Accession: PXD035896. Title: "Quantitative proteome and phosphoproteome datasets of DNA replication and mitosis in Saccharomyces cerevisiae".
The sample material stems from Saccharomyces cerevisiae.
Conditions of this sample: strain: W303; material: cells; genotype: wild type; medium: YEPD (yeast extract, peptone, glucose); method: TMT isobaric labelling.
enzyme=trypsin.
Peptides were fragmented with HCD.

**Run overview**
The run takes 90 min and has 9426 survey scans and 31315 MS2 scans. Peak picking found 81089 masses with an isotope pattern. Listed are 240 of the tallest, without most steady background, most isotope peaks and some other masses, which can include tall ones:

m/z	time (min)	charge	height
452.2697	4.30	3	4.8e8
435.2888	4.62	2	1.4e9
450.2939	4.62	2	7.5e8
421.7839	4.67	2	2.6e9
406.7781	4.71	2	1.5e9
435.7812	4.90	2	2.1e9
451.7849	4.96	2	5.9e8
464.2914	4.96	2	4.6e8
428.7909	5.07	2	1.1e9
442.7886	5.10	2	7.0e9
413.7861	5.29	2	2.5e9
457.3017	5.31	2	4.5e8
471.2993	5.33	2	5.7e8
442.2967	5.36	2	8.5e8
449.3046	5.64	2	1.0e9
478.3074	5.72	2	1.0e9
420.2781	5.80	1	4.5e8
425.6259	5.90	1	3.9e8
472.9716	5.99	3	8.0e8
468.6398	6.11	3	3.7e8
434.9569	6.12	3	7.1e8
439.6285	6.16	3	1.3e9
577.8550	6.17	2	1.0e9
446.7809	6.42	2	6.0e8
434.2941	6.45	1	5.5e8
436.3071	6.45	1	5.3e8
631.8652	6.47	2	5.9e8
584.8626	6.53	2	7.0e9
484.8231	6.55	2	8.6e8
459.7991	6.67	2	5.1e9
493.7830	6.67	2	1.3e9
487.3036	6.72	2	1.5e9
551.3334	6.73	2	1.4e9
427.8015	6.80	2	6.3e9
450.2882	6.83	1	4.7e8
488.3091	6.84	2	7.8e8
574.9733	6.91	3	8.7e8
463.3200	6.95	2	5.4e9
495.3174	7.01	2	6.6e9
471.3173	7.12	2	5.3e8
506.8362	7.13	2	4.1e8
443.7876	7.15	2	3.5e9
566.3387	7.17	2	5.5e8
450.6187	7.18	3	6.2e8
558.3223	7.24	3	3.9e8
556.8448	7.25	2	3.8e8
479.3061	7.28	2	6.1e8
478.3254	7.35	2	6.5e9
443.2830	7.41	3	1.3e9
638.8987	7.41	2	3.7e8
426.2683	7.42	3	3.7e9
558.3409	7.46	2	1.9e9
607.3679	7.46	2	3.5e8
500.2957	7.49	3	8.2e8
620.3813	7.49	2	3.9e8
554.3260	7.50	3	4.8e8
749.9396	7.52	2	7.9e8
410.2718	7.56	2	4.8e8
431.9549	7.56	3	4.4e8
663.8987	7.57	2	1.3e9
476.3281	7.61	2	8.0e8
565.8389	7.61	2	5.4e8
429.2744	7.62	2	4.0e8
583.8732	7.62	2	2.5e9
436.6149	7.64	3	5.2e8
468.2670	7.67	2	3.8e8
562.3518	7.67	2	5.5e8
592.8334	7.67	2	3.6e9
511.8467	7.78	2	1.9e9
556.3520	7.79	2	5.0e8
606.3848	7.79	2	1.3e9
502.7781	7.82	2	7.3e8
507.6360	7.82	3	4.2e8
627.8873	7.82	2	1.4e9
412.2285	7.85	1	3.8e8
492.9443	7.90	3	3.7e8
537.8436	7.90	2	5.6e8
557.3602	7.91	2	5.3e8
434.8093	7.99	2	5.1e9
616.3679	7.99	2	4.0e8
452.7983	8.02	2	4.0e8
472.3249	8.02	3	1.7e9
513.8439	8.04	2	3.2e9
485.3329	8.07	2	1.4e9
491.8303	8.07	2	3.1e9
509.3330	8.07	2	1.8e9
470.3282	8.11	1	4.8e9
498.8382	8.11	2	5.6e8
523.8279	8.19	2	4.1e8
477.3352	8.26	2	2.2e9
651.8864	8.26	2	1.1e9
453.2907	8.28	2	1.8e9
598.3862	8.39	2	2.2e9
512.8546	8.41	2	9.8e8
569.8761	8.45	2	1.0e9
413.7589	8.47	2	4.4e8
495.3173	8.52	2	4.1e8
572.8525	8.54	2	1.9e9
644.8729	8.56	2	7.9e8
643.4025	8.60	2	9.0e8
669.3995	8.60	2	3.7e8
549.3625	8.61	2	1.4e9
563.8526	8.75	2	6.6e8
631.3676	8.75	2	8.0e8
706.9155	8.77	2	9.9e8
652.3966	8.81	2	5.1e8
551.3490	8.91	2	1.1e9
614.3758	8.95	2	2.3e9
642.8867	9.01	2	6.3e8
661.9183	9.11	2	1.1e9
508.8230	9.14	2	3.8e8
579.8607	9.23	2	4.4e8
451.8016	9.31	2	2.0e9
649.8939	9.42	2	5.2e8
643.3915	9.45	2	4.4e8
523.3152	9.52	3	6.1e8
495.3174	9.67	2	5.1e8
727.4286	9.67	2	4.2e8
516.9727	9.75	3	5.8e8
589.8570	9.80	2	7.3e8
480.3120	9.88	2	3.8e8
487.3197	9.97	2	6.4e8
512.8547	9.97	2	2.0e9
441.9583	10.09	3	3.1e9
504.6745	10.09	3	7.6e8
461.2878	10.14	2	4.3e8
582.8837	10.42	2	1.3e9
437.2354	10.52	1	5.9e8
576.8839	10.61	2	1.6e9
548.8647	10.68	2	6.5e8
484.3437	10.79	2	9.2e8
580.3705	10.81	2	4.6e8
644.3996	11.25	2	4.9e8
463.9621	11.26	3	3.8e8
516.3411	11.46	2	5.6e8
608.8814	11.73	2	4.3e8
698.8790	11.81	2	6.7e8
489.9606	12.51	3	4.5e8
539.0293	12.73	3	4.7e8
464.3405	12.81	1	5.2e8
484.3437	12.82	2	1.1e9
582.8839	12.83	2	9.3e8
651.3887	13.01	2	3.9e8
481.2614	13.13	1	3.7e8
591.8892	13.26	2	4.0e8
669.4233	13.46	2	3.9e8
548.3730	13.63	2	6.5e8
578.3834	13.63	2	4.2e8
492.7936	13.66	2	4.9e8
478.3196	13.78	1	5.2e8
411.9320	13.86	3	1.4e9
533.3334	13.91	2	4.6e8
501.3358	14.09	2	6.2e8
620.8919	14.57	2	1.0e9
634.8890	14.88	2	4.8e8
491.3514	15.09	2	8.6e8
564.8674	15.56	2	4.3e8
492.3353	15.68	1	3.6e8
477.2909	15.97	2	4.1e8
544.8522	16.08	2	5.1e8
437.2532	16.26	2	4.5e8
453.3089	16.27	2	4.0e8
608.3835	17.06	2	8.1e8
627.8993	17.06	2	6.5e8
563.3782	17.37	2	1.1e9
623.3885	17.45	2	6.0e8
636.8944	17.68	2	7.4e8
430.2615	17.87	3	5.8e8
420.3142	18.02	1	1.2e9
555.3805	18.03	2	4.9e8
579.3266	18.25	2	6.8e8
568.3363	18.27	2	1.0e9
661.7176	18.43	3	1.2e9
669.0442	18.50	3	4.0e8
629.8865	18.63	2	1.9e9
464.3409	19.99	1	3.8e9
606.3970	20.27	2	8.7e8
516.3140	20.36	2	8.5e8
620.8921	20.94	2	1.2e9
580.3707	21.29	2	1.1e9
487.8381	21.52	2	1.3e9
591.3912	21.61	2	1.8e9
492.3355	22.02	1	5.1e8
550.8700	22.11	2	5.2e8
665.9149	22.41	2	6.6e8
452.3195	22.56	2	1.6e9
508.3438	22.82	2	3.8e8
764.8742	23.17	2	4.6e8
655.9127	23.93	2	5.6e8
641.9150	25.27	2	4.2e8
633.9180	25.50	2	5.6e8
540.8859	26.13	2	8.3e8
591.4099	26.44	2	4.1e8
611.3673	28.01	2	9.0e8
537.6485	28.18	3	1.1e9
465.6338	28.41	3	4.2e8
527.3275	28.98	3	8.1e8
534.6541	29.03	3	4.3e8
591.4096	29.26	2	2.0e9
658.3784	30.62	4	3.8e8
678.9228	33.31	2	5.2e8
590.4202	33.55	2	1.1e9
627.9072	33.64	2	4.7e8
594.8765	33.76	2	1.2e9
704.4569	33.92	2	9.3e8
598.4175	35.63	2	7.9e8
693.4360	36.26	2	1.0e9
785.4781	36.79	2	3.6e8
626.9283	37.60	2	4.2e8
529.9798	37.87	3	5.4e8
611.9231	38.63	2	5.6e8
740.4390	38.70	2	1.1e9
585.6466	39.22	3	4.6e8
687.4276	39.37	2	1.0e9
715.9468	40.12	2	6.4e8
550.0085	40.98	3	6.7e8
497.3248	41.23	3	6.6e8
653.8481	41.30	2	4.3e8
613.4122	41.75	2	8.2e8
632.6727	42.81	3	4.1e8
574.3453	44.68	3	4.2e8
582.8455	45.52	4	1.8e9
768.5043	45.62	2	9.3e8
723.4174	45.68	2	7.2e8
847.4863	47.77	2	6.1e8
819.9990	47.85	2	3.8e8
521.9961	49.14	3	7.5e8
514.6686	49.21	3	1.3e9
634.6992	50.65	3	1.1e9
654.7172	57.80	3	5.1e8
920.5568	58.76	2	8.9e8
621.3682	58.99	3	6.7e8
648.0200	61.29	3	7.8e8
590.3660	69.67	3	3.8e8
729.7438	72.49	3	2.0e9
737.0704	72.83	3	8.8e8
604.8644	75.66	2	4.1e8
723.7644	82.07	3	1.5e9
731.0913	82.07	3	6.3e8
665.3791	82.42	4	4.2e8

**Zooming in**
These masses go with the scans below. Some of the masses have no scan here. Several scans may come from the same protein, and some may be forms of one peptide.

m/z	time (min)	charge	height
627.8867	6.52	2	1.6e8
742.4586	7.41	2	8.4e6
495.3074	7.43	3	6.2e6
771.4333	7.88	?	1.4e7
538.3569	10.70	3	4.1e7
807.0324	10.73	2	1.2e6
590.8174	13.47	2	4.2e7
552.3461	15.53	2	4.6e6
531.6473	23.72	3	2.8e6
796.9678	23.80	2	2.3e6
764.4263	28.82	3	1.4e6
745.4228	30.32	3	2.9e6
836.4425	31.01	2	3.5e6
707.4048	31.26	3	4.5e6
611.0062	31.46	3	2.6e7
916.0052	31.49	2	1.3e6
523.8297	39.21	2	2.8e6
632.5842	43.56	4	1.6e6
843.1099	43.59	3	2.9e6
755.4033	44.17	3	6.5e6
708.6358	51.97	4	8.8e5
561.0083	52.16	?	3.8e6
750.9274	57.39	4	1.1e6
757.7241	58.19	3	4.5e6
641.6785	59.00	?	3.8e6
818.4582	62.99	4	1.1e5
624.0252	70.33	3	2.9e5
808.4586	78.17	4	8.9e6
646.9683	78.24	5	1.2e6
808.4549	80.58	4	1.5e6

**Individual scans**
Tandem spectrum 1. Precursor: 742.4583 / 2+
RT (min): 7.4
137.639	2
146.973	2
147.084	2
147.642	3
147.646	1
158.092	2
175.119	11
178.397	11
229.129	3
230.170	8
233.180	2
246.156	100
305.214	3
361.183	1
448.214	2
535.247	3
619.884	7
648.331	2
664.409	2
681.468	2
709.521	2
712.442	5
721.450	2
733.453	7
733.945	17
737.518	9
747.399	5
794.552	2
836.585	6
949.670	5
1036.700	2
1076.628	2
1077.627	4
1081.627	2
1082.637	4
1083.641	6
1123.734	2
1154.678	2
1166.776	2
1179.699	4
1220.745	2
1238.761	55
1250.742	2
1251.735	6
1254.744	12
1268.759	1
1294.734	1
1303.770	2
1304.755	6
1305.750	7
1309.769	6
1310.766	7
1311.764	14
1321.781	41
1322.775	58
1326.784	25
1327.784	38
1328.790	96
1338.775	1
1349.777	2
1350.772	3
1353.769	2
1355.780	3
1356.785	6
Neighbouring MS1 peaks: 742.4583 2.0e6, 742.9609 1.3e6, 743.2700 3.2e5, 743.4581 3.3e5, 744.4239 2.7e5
Interpretation: [+304.2071]-K[+304.2071]VISSDAR, confident
From: Large ribosomal subunit protein uL2B (RPL2B, P0CX46)
Assigned peaks: 158.092: y1-NH3 | 175.119: y1 | 229.129: y2-NH3 | 246.156: y2 | 305.214: tag ion | 361.183: y3 | 448.214: y4 | 535.247: y5 | 619.884: b6++ | 648.331: y6 | 709.521: a1 | 733.453: p-H2O++ | 733.945: p-NH3++ | 737.518: b1 | 747.399: y7 | 836.585: b2 | 949.670: b3 | 1036.700: b4 | 1123.734: b5 | 1220.745: b6-H2O | 1238.761: b6

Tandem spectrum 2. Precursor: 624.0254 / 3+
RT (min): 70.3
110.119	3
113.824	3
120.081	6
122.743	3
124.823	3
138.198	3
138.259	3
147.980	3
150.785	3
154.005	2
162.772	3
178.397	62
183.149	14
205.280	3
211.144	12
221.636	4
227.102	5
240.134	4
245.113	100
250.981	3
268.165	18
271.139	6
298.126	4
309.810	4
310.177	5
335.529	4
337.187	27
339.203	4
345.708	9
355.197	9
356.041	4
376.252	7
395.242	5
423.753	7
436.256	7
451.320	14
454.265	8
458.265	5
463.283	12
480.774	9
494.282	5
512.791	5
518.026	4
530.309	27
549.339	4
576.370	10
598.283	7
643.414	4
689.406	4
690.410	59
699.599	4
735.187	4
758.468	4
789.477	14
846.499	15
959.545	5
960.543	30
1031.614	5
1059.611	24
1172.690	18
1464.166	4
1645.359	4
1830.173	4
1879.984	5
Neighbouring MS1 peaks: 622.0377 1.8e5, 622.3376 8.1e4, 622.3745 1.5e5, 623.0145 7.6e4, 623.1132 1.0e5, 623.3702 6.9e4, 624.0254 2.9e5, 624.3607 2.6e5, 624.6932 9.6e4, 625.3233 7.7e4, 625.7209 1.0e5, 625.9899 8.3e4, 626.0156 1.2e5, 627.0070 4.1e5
Interpretation: [+304.2071]-ASLNVGNVLPLGSVPE, confident
From: Large ribosomal subunit protein uL2B (RPL2B, P0CX46)
Assigned peaks: 183.149: internal LP-CO | 211.144: internal LP | 227.102: y2-H2O | 245.113: y2 | 268.165: internal PLG | 271.139: internal NVG | 355.197: internal PLGS | 376.252: b1 | 454.265: internal PLGSV | 463.283: b2 | 576.370: b3 | 690.410: b4 | 789.477: b5 | 846.499: b6 | 960.543: b7 | 1031.614: a8 | 1059.611: b8 | 1172.690: b9

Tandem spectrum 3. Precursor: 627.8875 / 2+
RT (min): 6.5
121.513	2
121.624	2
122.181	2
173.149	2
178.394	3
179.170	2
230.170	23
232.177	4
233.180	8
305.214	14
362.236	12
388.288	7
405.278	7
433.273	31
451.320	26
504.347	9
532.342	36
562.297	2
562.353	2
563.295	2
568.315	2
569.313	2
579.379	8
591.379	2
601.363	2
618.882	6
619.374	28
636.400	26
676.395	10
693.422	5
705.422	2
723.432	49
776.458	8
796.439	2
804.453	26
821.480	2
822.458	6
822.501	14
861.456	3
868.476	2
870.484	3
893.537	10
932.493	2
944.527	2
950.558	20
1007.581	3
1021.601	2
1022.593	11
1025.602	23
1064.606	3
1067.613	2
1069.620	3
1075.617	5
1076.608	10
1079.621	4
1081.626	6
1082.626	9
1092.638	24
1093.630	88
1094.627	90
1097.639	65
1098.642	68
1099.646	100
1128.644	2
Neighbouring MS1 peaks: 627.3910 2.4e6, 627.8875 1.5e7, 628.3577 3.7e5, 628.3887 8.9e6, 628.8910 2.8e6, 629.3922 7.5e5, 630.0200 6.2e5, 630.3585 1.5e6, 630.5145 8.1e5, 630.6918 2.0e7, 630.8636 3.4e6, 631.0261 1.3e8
Interpretation: [+304.2071]-GAVSGQK[+304.2071], fairly confident
From: Large ribosomal subunit protein uL2B (RPL2B, P0CX46)
Assigned peaks: 305.214: tag ion | 362.236: b1 | 405.278: a2 | 433.273: b2 | 451.320: y1 | 504.347: a3 | 532.342: b3 | 562.353: y2-NH3 | 579.379: y2 | 591.379: a4 | 601.363: b4-H2O | 618.882: p-H2O++ | 619.374: b4 | 636.400: y3 | 676.395: b5 | 705.422: y4-H2O | 723.432: y4 | 776.458: a6 | 804.453: b6 | 822.501: y5 | 893.537: y6

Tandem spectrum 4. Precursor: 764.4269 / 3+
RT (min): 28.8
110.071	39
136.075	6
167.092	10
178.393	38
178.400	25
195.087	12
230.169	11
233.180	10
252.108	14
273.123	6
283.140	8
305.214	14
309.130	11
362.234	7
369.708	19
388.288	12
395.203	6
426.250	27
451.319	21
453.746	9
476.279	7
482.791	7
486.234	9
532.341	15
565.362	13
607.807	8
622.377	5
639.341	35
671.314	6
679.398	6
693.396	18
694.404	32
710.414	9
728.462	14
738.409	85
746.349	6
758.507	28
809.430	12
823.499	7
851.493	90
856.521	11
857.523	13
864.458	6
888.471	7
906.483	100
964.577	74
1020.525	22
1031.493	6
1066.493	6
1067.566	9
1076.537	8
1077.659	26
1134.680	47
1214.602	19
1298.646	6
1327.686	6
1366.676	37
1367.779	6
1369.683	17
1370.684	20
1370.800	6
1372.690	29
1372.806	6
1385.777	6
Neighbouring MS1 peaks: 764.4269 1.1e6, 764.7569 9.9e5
Interpretation: [+304.2071]-GNYVIIIGHNPDENK[+304.2071], confident
From: Large ribosomal subunit protein uL2B (RPL2B, P0CX46)
Assigned peaks: 110.071: imm. H | 136.075: imm. Y | 167.092: internal GH-CO | 195.087: internal GH | 252.108: internal HN | 305.214: tag ion | 309.130: internal GHN | 362.234: b1 | 451.319: y1 | 453.746: y5++ | 476.279: b2 | 565.362: y2 | 607.807: y8++ | 639.341: b3 | 693.396: b10++ | 694.404: y3 | 710.414: a4 | 738.409: b4 | 809.430: y4 | 823.499: a5 | 851.493: b5 | 888.471: y5-H2O | 906.483: y5 | 964.577: b6 | 1020.525: y6 | 1077.659: b7 | 1134.680: b8 | 1214.602: y8 | 1327.686: y9 | 1367.779: b10-H2O | 1385.777: b10

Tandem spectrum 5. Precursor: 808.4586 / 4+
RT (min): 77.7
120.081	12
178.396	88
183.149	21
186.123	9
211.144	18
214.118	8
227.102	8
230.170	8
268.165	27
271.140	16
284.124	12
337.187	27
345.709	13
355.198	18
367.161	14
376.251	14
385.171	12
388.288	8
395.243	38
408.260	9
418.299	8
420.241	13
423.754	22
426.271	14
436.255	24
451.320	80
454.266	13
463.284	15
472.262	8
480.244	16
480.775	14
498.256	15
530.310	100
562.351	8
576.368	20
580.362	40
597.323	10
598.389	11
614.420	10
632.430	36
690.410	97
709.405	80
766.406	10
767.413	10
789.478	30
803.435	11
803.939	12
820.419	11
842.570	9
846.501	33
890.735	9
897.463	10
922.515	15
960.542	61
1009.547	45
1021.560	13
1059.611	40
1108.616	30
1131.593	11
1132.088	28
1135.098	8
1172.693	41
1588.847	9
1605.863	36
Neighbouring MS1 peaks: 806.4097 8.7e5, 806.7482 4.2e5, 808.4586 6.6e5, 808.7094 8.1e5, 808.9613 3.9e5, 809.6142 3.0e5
Against scan 2, the neutral mass is about 1360.75 Da heavier. Recurring here: that scan's b2, b3, b4, b5, b6, b7, b8 and b9. Shifted by that mass: that scan's y2 to 1605.863 (y12 here).
Interpretation: [+304.2071]-ASLNVGNVLPLGSVPEGTIVSNVEEK[+304.2071], confident
From: Large ribosomal subunit protein uL2B (RPL2B, P0CX46)
Assigned peaks: 183.149: internal LP-CO | 186.123: internal NV-CO | 211.144: internal LP | 214.118: internal NV | 227.102: internal PE | 268.165: internal PLG | 271.140: internal NVG | 284.124: internal PEG | 355.198: internal PLGS | 376.251: b1 | 385.171: internal PEGT | 451.320: y1 | 454.266: internal PLGSV | 463.284: b2 | 498.256: internal PEGTI | 562.351: y2-H2O | 576.368: b3 | 580.362: y2 | 597.323: internal PEGTIV | 690.410: b4 | 709.405: y3 | 789.478: b5 | 803.435: y12++ | 803.939: y12++ 13C | 846.501: b6 | 922.515: y5 | 960.542: b7 | 1009.547: y6 | 1021.560: y17-NH3++ | 1059.611: b8 | 1108.616: y7 | 1172.693: b9 | 1588.847: y12-NH3 | 1605.863: y12

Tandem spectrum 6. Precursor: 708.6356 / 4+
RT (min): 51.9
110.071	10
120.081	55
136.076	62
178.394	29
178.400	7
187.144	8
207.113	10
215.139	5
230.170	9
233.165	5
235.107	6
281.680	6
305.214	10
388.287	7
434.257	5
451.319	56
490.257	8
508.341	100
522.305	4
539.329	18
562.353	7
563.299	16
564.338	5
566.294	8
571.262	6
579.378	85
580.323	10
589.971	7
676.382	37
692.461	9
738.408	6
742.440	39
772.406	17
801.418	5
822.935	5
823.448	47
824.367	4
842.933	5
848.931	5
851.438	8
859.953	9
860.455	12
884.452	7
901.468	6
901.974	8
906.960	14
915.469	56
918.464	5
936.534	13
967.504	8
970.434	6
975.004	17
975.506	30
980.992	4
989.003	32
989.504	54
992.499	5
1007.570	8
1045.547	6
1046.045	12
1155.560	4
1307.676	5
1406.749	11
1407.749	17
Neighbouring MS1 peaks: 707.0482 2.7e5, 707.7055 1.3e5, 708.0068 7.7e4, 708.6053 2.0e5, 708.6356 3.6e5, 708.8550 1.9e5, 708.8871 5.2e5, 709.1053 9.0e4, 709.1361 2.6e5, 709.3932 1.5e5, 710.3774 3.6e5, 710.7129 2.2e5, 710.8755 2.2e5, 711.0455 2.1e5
Interpretation: [+304.2071]-EEIFIANEGVHTGQFIYAGK[+304.2071], confident
From: Large ribosomal subunit protein uL2B (RPL2B, P0CX46)
Assigned peaks: 110.071: imm. H | 120.081: imm. F | 136.076: imm. Y | 207.113: internal YA-CO | 235.107: internal YA | 281.680: y3-NH3++ | 305.214: tag ion | 434.257: b1 | 451.319: y1 | 508.341: y2 | 562.353: y3-NH3 | 563.299: b2 | 579.378: y3 | 676.382: b3 | 742.440: y4 | 772.406: b11++ | 822.935: b12++ | 823.448: b4 | 842.933: b13-NH3++ | 851.438: b13++ | 906.960: b14-NH3++ | 915.469: b14++ | 936.534: b5 | 989.003: b15++ | 989.504: b15++ 13C | 1007.570: b6 | 1045.547: b16++ | 1046.045: b16++ 13C | 1307.676: b9 | 1406.749: b10 | 1407.749: b10 13C

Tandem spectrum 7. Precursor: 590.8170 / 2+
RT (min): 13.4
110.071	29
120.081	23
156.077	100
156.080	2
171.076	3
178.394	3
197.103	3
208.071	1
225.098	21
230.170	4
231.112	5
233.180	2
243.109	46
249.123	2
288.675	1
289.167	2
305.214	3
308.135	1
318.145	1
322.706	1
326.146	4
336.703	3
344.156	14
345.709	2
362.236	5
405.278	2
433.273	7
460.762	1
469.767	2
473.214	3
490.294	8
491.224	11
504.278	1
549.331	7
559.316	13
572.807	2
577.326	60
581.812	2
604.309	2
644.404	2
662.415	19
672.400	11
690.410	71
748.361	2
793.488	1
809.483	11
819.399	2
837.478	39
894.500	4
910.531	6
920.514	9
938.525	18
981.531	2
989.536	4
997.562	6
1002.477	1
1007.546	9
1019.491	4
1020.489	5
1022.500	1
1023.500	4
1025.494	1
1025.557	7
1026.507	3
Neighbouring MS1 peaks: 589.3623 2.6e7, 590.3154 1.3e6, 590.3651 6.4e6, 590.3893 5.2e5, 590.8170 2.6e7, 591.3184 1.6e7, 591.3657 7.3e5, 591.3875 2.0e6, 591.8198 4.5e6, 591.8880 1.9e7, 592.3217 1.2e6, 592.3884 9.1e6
Interpretation: [+304.2071]-GAGSIFTSH, confident
From: Large ribosomal subunit protein uL2B (RPL2B, P0CX46)
Assigned peaks: 110.071: imm. H | 120.081: imm. F | 156.077: y1 | 225.098: y2-H2O | 231.112: internal FT-H2O | 243.109: y2 | 249.123: internal FT | 305.214: tag ion | 326.146: y3-H2O | 344.156: y3 | 362.236: b1 | 405.278: a2 | 433.273: b2 | 473.214: y4-H2O | 490.294: b3 | 491.224: y4 | 549.331: a4 | 559.316: b4-H2O | 577.326: b4 | 581.812: p-H2O++ | 604.309: y5 | 662.415: a5 | 672.400: b5-H2O | 690.410: b5 | 748.361: y7 | 809.483: a6 | 819.399: y8 | 837.478: b6 | 910.531: a7 | 920.514: b7-H2O | 938.525: b7 | 997.562: a8 | 1007.546: b8-H2O | 1025.557: b8

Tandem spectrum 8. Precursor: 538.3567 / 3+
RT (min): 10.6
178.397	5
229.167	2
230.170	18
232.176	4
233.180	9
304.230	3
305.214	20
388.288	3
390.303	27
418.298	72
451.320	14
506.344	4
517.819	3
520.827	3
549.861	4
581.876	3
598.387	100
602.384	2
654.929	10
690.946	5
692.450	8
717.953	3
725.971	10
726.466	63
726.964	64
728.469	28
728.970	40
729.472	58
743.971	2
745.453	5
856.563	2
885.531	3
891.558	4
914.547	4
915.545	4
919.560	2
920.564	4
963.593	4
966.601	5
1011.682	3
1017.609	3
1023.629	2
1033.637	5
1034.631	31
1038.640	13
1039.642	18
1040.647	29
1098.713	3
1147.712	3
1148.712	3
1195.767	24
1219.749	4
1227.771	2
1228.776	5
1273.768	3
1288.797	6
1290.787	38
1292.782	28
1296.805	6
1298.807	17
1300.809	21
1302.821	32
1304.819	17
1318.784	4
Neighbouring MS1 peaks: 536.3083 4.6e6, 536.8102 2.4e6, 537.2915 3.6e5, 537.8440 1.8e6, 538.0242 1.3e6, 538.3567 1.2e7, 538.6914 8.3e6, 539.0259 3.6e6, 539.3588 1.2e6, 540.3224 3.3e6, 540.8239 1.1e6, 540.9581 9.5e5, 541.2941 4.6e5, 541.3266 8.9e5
Interpretation: [+304.2071]-LPSGAK[+304.2071]K[+304.2071], fairly confident
From: Large ribosomal subunit protein uL2B (RPL2B, P0CX46)
Assigned peaks: 305.214: tag ion | 390.303: a1 | 418.298: b1 | 451.320: y1 | 506.344: y4++ | 549.861: y5++ | 581.876: b6++ | 598.387: y6++ | 602.384: b3 | 745.453: internal PSGAK[+304.2071] | 1011.682: y4 | 1098.713: y5 | 1195.767: y6

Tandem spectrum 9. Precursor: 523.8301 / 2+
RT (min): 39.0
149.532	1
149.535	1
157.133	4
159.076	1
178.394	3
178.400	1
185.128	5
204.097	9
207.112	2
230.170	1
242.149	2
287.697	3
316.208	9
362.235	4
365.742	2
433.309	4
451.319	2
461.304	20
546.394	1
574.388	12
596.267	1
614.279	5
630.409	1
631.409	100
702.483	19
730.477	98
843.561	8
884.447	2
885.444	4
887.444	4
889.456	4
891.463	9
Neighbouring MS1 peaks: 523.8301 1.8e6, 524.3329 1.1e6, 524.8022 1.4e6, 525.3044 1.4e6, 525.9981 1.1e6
Interpretation: [+304.2071]-GVIGVIAGG, confident
From: Large ribosomal subunit protein uL2B (RPL2B, P0CX46)
Assigned peaks: 157.133: internal IA-CO | 185.128: internal IA | 204.097: y3 | 242.149: internal IAG | 362.235: b1 | 433.309: a2 | 461.304: b2 | 546.394: a3 | 574.388: b3 | 631.409: b4 | 702.483: a5 | 730.477: b5 | 843.561: b6

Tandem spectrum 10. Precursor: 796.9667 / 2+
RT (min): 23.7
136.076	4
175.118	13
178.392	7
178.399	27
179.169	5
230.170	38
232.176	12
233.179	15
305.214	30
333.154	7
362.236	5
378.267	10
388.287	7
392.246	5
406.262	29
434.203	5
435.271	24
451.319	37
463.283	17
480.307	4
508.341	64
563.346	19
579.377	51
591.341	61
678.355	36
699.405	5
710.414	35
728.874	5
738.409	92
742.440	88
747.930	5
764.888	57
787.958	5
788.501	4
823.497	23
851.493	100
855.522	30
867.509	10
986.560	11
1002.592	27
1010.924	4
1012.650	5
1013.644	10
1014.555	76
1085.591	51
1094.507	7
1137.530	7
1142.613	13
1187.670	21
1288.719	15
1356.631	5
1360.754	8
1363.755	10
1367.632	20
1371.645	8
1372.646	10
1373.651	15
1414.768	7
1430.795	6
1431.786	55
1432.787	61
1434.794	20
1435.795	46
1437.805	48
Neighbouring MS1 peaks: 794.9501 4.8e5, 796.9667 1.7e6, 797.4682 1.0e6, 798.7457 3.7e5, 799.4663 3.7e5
Relative to scan 6, the neutral mass is about 1238.59 Da lighter. Shared peaks include scan 6's y1, y2, y3 and y4.
Interpretation: [+304.2071]-TGQFIYAGK[+304.2071], confident
From: Large ribosomal subunit protein uL2B (RPL2B, P0CX46)
Assigned peaks: 136.076: imm. Y | 305.214: tag ion | 333.154: internal GQF | 378.267: a1 | 406.262: b1 | 451.319: y1 | 463.283: b2 | 508.341: y2 | 563.346: a3 | 579.377: y3 | 591.341: b3 | 710.414: a4 | 738.409: b4 | 742.440: y4 | 787.958: p-H2O++ | 823.497: a5 | 851.493: b5 | 855.522: y5 | 986.560: a6 | 1002.592: y6 | 1014.555: b6 | 1085.591: b7 | 1142.613: b8 | 1187.670: y8

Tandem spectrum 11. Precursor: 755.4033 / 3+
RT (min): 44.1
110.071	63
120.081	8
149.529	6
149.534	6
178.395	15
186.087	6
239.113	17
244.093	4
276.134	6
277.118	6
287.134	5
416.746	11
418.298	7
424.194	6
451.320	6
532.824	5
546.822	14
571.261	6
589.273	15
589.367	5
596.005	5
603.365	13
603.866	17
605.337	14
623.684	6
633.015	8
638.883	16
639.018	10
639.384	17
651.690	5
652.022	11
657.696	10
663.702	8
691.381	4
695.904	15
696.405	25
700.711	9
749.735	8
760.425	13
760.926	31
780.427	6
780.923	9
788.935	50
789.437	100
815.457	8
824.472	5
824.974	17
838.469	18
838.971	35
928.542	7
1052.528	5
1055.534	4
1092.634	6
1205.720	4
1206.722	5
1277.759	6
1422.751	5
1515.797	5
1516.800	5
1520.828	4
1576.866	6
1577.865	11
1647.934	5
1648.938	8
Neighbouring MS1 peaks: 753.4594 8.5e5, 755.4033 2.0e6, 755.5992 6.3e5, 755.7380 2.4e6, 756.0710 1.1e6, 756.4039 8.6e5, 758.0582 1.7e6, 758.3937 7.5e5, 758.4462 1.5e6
Interpretation: [+304.2071]-LREEIFIANEGVHTGQF, confident
From: Large ribosomal subunit protein uL2B (RPL2B, P0CX46)
Assigned peaks: 110.071: imm. H | 120.081: imm. F | 276.134: y2-H2O | 277.118: y2-NH3 | 287.134: internal TGQ | 416.746: b4++ | 418.298: b1 | 424.194: internal HTGQ | 546.822: b6++ | 571.261: y5-H2O | 589.273: y5 | 603.365: b7++ | 603.866: b7++ 13C | 638.883: b8++ | 639.384: b8++ 13C | 695.904: b9++ | 696.405: b9++ 13C | 749.735: p-NH3+++ | 760.425: b10++ | 780.427: b11-NH3++ | 780.923: b11-NH3++ 13C | 788.935: b11++ | 815.457: b4-NH3 | 838.469: b12++ | 838.971: b12++ 13C | 928.542: b5-NH3 | 1092.634: b6 | 1205.720: b7 | 1206.722: b7 13C | 1576.866: b11 | 1577.865: b11 13C

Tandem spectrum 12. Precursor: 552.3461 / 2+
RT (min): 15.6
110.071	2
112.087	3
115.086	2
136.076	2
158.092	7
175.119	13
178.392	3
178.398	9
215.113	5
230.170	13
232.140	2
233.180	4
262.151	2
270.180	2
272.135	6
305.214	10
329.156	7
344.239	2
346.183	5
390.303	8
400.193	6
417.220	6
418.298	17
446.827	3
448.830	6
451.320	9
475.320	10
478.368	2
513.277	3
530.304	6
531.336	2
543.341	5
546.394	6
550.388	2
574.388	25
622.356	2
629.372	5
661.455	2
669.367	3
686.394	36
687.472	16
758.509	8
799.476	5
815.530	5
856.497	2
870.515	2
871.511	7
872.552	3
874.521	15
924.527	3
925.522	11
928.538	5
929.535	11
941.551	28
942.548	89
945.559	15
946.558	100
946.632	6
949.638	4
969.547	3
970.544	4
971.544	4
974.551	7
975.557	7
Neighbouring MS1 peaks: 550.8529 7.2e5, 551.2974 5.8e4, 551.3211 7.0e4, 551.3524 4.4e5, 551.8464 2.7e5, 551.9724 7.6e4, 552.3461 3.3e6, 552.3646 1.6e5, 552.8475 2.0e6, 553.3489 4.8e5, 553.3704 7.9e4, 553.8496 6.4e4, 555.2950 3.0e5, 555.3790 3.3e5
Interpretation: [+304.2071]-IGVIAGGGR, confident
From: Large ribosomal subunit protein uL2B (RPL2B, P0CX46)
Assigned peaks: 112.087: imm. R-NH3 | 158.092: y1-NH3 | 175.119: y1 | 215.113: y2-NH3 | 232.140: y2 | 270.180: internal GVI | 272.135: y3-NH3 | 305.214: tag ion | 329.156: y4-NH3 | 346.183: y4 | 390.303: a1 | 400.193: y5-NH3 | 417.220: y5 | 418.298: b1 | 475.320: b2 | 513.277: y6-NH3 | 530.304: y6 | 543.341: p-H2O++ | 546.394: a3 | 574.388: b3 | 629.372: y7 | 669.367: y8-NH3 | 686.394: y8 | 687.472: b4 | 758.509: b5 | 815.530: b6 | 872.552: b7

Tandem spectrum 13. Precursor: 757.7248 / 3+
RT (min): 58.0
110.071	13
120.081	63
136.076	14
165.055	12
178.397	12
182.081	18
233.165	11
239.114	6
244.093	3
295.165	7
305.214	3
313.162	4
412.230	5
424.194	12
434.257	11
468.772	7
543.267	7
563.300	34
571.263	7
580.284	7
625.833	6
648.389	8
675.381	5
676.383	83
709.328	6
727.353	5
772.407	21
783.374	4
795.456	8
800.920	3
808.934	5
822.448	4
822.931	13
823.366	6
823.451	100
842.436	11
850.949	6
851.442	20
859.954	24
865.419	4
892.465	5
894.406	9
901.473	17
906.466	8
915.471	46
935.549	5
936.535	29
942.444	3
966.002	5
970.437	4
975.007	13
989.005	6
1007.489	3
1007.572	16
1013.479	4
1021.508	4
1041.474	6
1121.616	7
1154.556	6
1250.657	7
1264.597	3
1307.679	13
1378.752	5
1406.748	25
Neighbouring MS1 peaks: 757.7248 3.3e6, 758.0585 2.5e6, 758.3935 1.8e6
Against scan 6, this peptide measures about 560.36 Da lighter. The peaks in common include that scan's b6, b9, b10, b11++, b12++, b13++, b14++ and b15++. Moved by the same mass: that scan's y4 to 182.081 (y1 here).
Interpretation: [+304.2071]-EEIFIANEGVHTGQFIY, confident
From: Large ribosomal subunit protein uL2B (RPL2B, P0CX46)
Assigned peaks: 110.071: imm. H | 120.081: imm. F | 136.076: imm. Y | 182.081: y1 | 239.114: internal HT | 244.093: internal NE | 295.165: y2 | 305.214: tag ion | 424.194: internal HTGQ | 434.257: b1 | 563.300: b2 | 648.389: a3 | 676.383: b3 | 772.407: b11++ | 795.456: a4 | 822.931: b12++ | 823.451: b4 | 842.436: b13-H2O++ | 851.442: b13++ | 865.419: y7 | 906.466: b14-H2O++ | 915.471: b14++ | 936.535: b5 | 989.005: b15++ | 1007.572: b6 | 1021.508: y9 | 1121.616: b7 | 1250.657: b8 | 1264.597: y11 | 1307.679: b9 | 1378.752: a10 | 1406.748: b10

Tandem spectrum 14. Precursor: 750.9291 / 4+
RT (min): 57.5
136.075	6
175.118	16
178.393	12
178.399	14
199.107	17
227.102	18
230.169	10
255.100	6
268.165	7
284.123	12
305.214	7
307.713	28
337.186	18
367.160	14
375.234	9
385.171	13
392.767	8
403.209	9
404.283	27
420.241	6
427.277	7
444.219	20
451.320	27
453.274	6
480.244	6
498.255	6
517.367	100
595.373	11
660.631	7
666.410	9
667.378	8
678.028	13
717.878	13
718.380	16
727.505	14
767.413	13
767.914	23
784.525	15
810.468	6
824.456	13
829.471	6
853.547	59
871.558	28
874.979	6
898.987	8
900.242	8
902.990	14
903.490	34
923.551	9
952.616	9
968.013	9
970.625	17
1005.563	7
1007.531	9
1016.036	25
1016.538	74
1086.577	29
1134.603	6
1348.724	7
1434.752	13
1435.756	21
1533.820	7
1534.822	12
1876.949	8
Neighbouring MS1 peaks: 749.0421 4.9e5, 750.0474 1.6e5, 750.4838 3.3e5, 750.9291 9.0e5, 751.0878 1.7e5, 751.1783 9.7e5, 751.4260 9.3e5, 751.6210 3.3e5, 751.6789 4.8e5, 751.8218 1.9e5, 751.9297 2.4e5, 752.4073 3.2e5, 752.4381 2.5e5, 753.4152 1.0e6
Interpretation: [+304.2071]-VLPLGSVPEGTIVSNVEEK[+304.2071]PGDR, confident
From: Large ribosomal subunit protein uL2B (RPL2B, P0CX46)
Assigned peaks: 175.118: y1 | 199.107: internal PE-CO | 227.102: internal PE | 268.165: internal PLG | 284.123: internal PEG | 305.214: tag ion | 385.171: internal PEGT | 404.283: b1 | 444.219: y4 | 498.255: internal PEGTI | 517.367: b2 | 717.878: y10++ | 718.380: y10++ 13C | 727.505: b4 | 767.413: y11++ | 767.914: y11++ 13C | 784.525: b5 | 853.547: b6-H2O | 871.558: b6 | 902.990: y14++ | 952.616: b7-H2O | 970.625: b7 | 1005.563: y6 | 1007.531: y16-NH3++ | 1016.036: y16++ | 1134.603: y7 | 1434.752: y10 | 1435.756: y10 13C | 1533.820: y11 | 1534.822: y11 13C

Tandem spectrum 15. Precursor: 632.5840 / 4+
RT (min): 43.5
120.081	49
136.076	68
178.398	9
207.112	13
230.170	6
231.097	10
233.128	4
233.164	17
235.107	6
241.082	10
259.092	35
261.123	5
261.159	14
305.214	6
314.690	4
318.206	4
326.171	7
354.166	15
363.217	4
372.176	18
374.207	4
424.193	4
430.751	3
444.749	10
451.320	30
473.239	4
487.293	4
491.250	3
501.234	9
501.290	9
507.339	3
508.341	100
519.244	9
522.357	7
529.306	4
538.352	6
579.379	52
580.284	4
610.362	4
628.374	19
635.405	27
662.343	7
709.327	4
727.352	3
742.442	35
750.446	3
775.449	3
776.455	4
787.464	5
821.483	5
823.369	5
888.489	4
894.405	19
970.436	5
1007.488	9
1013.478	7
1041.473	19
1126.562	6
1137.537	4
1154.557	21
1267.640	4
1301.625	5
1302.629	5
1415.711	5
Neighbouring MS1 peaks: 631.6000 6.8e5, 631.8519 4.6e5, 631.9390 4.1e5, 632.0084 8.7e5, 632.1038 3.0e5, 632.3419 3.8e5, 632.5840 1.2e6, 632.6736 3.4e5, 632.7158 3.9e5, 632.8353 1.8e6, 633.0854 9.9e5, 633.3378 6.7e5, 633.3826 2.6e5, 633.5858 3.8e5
Relative to scan 6, this peptide measures about 304.21 Da lighter. The peaks in common include scan 6's y1, y2, y3 and y4. Shifted by that mass: scan 6's b2 to 259.092, b3 to 372.176, b4 to 519.244.
Interpretation: EEIFIANEGVHTGQFIYAGK[+304.2071], fairly confident
From: Large ribosomal subunit protein uL2B (RPL2B, P0CX46)
Assigned peaks: 120.081: imm. F | 136.076: imm. Y | 207.112: internal YA-CO | 231.097: a2 | 233.164: internal IF-CO | 235.107: internal YA | 241.082: b2-H2O | 259.092: b2 | 261.159: internal IF | 305.214: tag ion | 354.166: b3-H2O | 372.176: b3 | 424.193: internal HTGQ | 451.320: y1 | 491.250: a4 | 501.234: b4-H2O | 508.341: y2 | 519.244: b4 | 579.379: y3 | 742.442: y4

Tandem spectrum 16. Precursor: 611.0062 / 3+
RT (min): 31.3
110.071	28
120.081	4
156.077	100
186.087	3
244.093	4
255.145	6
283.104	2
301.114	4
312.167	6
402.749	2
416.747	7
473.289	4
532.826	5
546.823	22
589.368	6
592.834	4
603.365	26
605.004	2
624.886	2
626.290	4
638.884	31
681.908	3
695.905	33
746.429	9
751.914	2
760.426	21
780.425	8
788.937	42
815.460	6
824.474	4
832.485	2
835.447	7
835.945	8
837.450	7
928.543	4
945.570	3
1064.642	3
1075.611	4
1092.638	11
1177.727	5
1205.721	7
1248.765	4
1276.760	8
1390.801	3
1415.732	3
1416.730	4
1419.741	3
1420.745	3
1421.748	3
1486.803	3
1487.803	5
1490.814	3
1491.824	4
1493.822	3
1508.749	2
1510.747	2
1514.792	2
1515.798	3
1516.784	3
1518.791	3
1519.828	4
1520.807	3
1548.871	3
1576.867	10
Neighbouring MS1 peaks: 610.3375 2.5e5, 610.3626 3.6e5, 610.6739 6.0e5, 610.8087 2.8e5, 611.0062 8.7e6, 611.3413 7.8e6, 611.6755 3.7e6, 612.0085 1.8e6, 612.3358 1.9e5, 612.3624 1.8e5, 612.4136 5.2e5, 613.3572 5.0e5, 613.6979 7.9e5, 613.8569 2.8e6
Against scan 11, this peptide measures about 433.19 Da lighter. Recurring here: scan 11's b6++, b7, b7++, b8++, b9++, b10++, b11 and b11++. Shifted by that mass: that scan's y5 to 156.077 (y1 here).
Interpretation: [+304.2071]-LREEIFIANEGVH, confident
From: Large ribosomal subunit protein uL2B (RPL2B, P0CX46)
Assigned peaks: 110.071: imm. H | 120.081: imm. F | 156.077: y1 | 186.087: internal AN | 244.093: internal NE | 255.145: y2 | 283.104: internal NEG-H2O | 301.114: internal NEG | 312.167: y3 | 416.747: b4++ | 473.289: b5++ | 546.823: b6++ | 603.365: b7++ | 605.004: p-H2O+++ | 626.290: y6 | 638.884: b8++ | 695.905: b9++ | 751.914: b10-NH3++ | 760.426: b10++ | 780.425: b11-NH3++ | 788.937: b11++ | 815.460: b4-NH3 | 832.485: b4 | 928.543: b5-NH3 | 945.570: b5 | 1064.642: a6 | 1075.611: b6-NH3 | 1092.638: b6 | 1177.727: a7 | 1205.721: b7 | 1248.765: a8 | 1276.760: b8 | 1390.801: b9 | 1548.871: a11 | 1576.867: b11

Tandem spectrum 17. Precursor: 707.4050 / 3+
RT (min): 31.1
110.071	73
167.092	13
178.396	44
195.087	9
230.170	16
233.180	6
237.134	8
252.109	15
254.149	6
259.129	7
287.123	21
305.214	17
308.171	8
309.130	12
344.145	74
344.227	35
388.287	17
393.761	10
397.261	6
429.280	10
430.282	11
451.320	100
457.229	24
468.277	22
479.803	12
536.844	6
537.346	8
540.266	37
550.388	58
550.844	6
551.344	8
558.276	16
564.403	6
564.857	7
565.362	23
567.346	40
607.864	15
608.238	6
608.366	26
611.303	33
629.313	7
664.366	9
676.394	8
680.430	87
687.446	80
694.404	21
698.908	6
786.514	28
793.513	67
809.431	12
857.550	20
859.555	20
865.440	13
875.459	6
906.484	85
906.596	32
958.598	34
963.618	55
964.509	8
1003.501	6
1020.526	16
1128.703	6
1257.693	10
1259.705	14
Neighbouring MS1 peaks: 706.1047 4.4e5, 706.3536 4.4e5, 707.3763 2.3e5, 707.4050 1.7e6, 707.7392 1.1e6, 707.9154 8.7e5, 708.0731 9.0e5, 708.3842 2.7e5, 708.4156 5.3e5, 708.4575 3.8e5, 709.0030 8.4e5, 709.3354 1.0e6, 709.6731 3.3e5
Relative to scan 4, the neutral mass is about 171.07 Da lighter. The peaks in common include scan 4's y1, y2, y3, y4, y5 and y6. Shifted by that mass: scan 4's b3 to 468.277 (b1 here), b4 to 567.346 (b2 here), b5 to 680.430 (b3 here), b6 to 793.513 (b4 here), b7 to 906.596 (b5 here).
Interpretation: [+304.2071]-YVIIIGHNPDENK[+304.2071], confident
From: Large ribosomal subunit protein uL2B (RPL2B, P0CX46)
Assigned peaks: 110.071: imm. H | 167.092: internal GH-CO | 195.087: internal GH | 252.109: internal HN | 305.214: tag ion | 308.171: internal IGH | 309.130: internal GHN | 451.320: y1 | 468.277: b1 | 550.844: b7++ | 551.344: b7++ 13C | 565.362: y2 | 567.346: b2 | 607.864: b8++ | 676.394: y3-H2O | 680.430: b3 | 694.404: y3 | 793.513: b4 | 809.431: y4 | 906.484: y5 | 906.596: b5 | 963.618: b6 | 1003.501: y6-NH3 | 1020.526: y6

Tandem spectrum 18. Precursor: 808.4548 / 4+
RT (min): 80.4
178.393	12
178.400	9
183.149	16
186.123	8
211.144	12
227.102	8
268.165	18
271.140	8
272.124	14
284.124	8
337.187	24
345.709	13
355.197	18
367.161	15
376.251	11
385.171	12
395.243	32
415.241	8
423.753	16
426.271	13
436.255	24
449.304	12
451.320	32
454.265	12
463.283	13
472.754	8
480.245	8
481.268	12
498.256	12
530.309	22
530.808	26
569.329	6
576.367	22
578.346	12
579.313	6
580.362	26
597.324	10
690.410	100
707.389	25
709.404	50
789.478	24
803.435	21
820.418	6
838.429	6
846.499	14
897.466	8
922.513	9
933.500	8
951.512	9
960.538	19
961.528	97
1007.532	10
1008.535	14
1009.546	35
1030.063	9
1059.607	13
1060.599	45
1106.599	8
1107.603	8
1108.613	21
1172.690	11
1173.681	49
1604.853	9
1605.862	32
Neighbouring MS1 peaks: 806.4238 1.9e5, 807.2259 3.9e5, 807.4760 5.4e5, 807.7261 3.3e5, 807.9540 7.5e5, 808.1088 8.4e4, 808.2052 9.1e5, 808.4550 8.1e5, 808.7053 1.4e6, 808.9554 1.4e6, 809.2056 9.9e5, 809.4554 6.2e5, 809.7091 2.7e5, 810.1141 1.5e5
The same precursor as scan 5, but 3 min later. The peaks in common include that scan's y1, y2, y3, y5, y6, y7, y12 and y12++.
Interpretation: [+304.2071]-ASLNVGNVLPLGSVPEGTIVSNVEEK[+304.2071], confident
From: Large ribosomal subunit protein uL2B (RPL2B, P0CX46)
Assigned peaks: 268.165: internal PLG | 271.140: internal NVG | 284.124: internal PEG | 355.197: internal PLGS | 376.251: b1 | 385.171: internal PEGT | 451.320: y1 | 454.265: internal PLGSV | 463.283: b2 | 498.256: internal PEGTI | 576.367: b3 | 580.362: y2 | 597.324: internal PEGTIV | 690.410: b4 | 709.404: y3 | 789.478: b5 | 803.435: y12++ | 846.499: b6 | 922.513: y5 | 960.538: b7 | 1009.546: y6 | 1030.063: y17++ | 1059.607: b8 | 1108.613: y7 | 1172.690: b9 | 1605.862: y12

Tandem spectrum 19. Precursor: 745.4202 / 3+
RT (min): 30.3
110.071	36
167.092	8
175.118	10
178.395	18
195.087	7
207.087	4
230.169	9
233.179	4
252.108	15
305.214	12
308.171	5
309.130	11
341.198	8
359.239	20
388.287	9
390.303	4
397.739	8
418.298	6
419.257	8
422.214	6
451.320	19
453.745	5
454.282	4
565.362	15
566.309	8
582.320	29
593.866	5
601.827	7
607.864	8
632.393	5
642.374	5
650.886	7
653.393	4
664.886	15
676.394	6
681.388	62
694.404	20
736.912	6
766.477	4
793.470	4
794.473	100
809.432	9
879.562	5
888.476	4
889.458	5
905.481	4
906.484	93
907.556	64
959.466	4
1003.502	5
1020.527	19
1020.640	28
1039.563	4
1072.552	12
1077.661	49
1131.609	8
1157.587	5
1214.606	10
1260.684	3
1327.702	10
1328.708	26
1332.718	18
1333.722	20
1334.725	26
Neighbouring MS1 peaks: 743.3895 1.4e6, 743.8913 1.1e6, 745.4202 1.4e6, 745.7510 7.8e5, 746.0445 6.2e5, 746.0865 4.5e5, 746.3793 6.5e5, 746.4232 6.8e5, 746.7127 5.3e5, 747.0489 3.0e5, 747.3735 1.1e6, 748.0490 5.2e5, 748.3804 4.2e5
Against scan 4, this peptide measures about 57.02 Da lighter. Recurring here: that scan's y2, y3, y4, y5, y5++, y6, y8 and y9. Moved by the same mass: that scan's b2 to 419.257 (b1 here), b3 to 582.320 (b2 here), b4 to 681.388 (b3 here), b5 to 794.473 (b4 here), b6 to 907.556 (b5 here).
Interpretation: [+304.2071]-NYVIIIGHNPDENK[+304.2071], confident
From: Large ribosomal subunit protein uL2B (RPL2B, P0CX46)
Assigned peaks: 110.071: imm. H | 167.092: internal GH-CO | 195.087: internal GH | 252.108: internal HN | 305.214: tag ion | 308.171: internal IGH | 309.130: internal GHN | 419.257: b1 | 422.214: internal IGHN | 451.320: y1 | 453.745: y5++ | 565.362: y2 | 582.320: b2 | 607.864: b8++ | 653.393: a3 | 664.886: b9++ | 676.394: y3-H2O | 681.388: b3 | 694.404: y3 | 766.477: a4 | 794.473: b4 | 809.432: y4 | 879.562: a5 | 888.476: y5-H2O | 889.458: y5-NH3 | 906.484: y5 | 907.556: b5 | 1003.502: y6-NH3 | 1020.527: y6 | 1020.640: b6 | 1077.661: b7 | 1157.587: y7 | 1214.606: y8 | 1327.702: y9

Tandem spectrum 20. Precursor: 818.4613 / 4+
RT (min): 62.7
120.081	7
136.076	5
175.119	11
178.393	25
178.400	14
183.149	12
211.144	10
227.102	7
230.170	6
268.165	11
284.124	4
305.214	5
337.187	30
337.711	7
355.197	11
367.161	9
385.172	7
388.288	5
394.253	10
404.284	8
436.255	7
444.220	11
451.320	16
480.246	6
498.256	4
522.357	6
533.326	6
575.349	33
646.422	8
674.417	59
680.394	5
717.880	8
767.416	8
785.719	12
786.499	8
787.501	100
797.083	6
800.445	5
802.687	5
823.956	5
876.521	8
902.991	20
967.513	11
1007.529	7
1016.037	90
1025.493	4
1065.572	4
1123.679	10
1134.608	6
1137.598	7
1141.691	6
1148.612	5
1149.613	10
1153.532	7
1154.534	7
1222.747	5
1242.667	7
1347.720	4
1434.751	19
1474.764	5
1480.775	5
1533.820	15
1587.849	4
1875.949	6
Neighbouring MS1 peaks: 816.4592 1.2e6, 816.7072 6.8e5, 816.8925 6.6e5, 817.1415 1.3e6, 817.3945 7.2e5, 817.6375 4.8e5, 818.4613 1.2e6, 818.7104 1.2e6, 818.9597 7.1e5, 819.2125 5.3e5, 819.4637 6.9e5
Relative to scan 14, this peptide measures about 270.13 Da heavier. Shared peaks include scan 14's y4, y7, y10, y10++, y11, y11++, y14++ and y16++. Moved by the same mass: scan 14's b2 to 787.501 (b5 here), b6 to 1141.691 (b9 here).
Interpretation: [+304.2071]-VGNVLPLGSVPEGTIVSNVEEK[+304.2071]PGDR, confident
From: Large ribosomal subunit protein uL2B (RPL2B, P0CX46)
Assigned peaks: 175.119: y1 | 183.149: internal LP-CO | 211.144: internal LP | 227.102: internal PE | 268.165: internal PLG | 284.124: internal PEG | 305.214: tag ion | 355.197: internal PLGS | 385.172: internal PEGT | 404.284: b1 | 444.220: y4 | 498.256: internal PEGTI | 575.349: b3 | 646.422: a4 | 674.417: b4 | 717.880: y10++ | 767.416: y11++ | 787.501: b5 | 823.956: y12++ | 876.521: y5 | 902.991: y14++ | 967.513: y15++ | 1007.529: y16-NH3++ | 1016.037: y16++ | 1065.572: y17++ | 1123.679: b9-H2O | 1134.608: y7 | 1137.598: y19++ | 1141.691: b9 | 1222.747: b10-H2O | 1242.667: y21++ | 1347.720: y9 | 1434.751: y10 | 1533.820: y11

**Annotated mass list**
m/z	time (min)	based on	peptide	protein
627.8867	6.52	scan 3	[+304.2071]-GAVSGQK[+304.2071]	RPL2B
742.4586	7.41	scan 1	[+304.2071]-K[+304.2071]VISSDAR	RPL2B
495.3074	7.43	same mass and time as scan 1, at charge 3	[+304.2071]-K[+304.2071]VISSDAR	RPL2B
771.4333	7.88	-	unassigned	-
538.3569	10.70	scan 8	[+304.2071]-LPSGAK[+304.2071]K[+304.2071]	RPL2B
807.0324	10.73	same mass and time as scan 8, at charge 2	[+304.2071]-LPSGAK[+304.2071]K[+304.2071]	RPL2B
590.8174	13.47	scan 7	[+304.2071]-GAGSIFTSH	RPL2B
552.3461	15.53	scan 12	[+304.2071]-IGVIAGGGR	RPL2B
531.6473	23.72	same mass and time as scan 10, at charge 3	[+304.2071]-TGQFIYAGK[+304.2071]	RPL2B
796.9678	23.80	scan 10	[+304.2071]-TGQFIYAGK[+304.2071]	RPL2B
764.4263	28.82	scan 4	[+304.2071]-GNYVIIIGHNPDENK[+304.2071]	RPL2B
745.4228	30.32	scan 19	[+304.2071]-NYVIIIGHNPDENK[+304.2071]	RPL2B
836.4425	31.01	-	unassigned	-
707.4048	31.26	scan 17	[+304.2071]-YVIIIGHNPDENK[+304.2071]	RPL2B
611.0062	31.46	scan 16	[+304.2071]-LREEIFIANEGVH	RPL2B
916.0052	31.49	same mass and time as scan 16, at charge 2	[+304.2071]-LREEIFIANEGVH	RPL2B
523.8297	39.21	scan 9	[+304.2071]-GVIGVIAGG	RPL2B
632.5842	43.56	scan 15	EEIFIANEGVHTGQFIYAGK[+304.2071]	RPL2B
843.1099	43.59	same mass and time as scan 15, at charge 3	EEIFIANEGVHTGQFIYAGK[+304.2071]	RPL2B
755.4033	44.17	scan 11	[+304.2071]-LREEIFIANEGVHTGQF	RPL2B
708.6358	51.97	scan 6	[+304.2071]-EEIFIANEGVHTGQFIYAGK[+304.2071]	RPL2B
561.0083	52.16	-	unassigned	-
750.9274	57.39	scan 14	[+304.2071]-VLPLGSVPEGTIVSNVEEK[+304.2071]PGDR	RPL2B
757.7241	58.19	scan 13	[+304.2071]-EEIFIANEGVHTGQFIY	RPL2B
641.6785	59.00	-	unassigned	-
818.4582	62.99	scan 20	[+304.2071]-VGNVLPLGSVPEGTIVSNVEEK[+304.2071]PGDR	RPL2B
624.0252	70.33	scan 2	[+304.2071]-ASLNVGNVLPLGSVPE	RPL2B
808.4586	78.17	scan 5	[+304.2071]-ASLNVGNVLPLGSVPEGTIVSNVEEK[+304.2071]	RPL2B
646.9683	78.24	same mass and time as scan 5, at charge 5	[+304.2071]-ASLNVGNVLPLGSVPEGTIVSNVEEK[+304.2071]	RPL2B
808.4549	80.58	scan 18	[+304.2071]-ASLNVGNVLPLGSVPEGTIVSNVEEK[+304.2071]	RPL2B

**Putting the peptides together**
- Scans 1, 2, 3, 4, 5, 6, 7, 8, 9, 10, 11, 12, 13, 14, 15, 16, 17, 18, 19 and 20: 18 peptides of Large ribosomal subunit protein uL2B (RPL2B, P0CX46). These scans cover residues 11-19, 71-92, 94-123, 131-145, 150-174 and 228-234 of its 254 residues.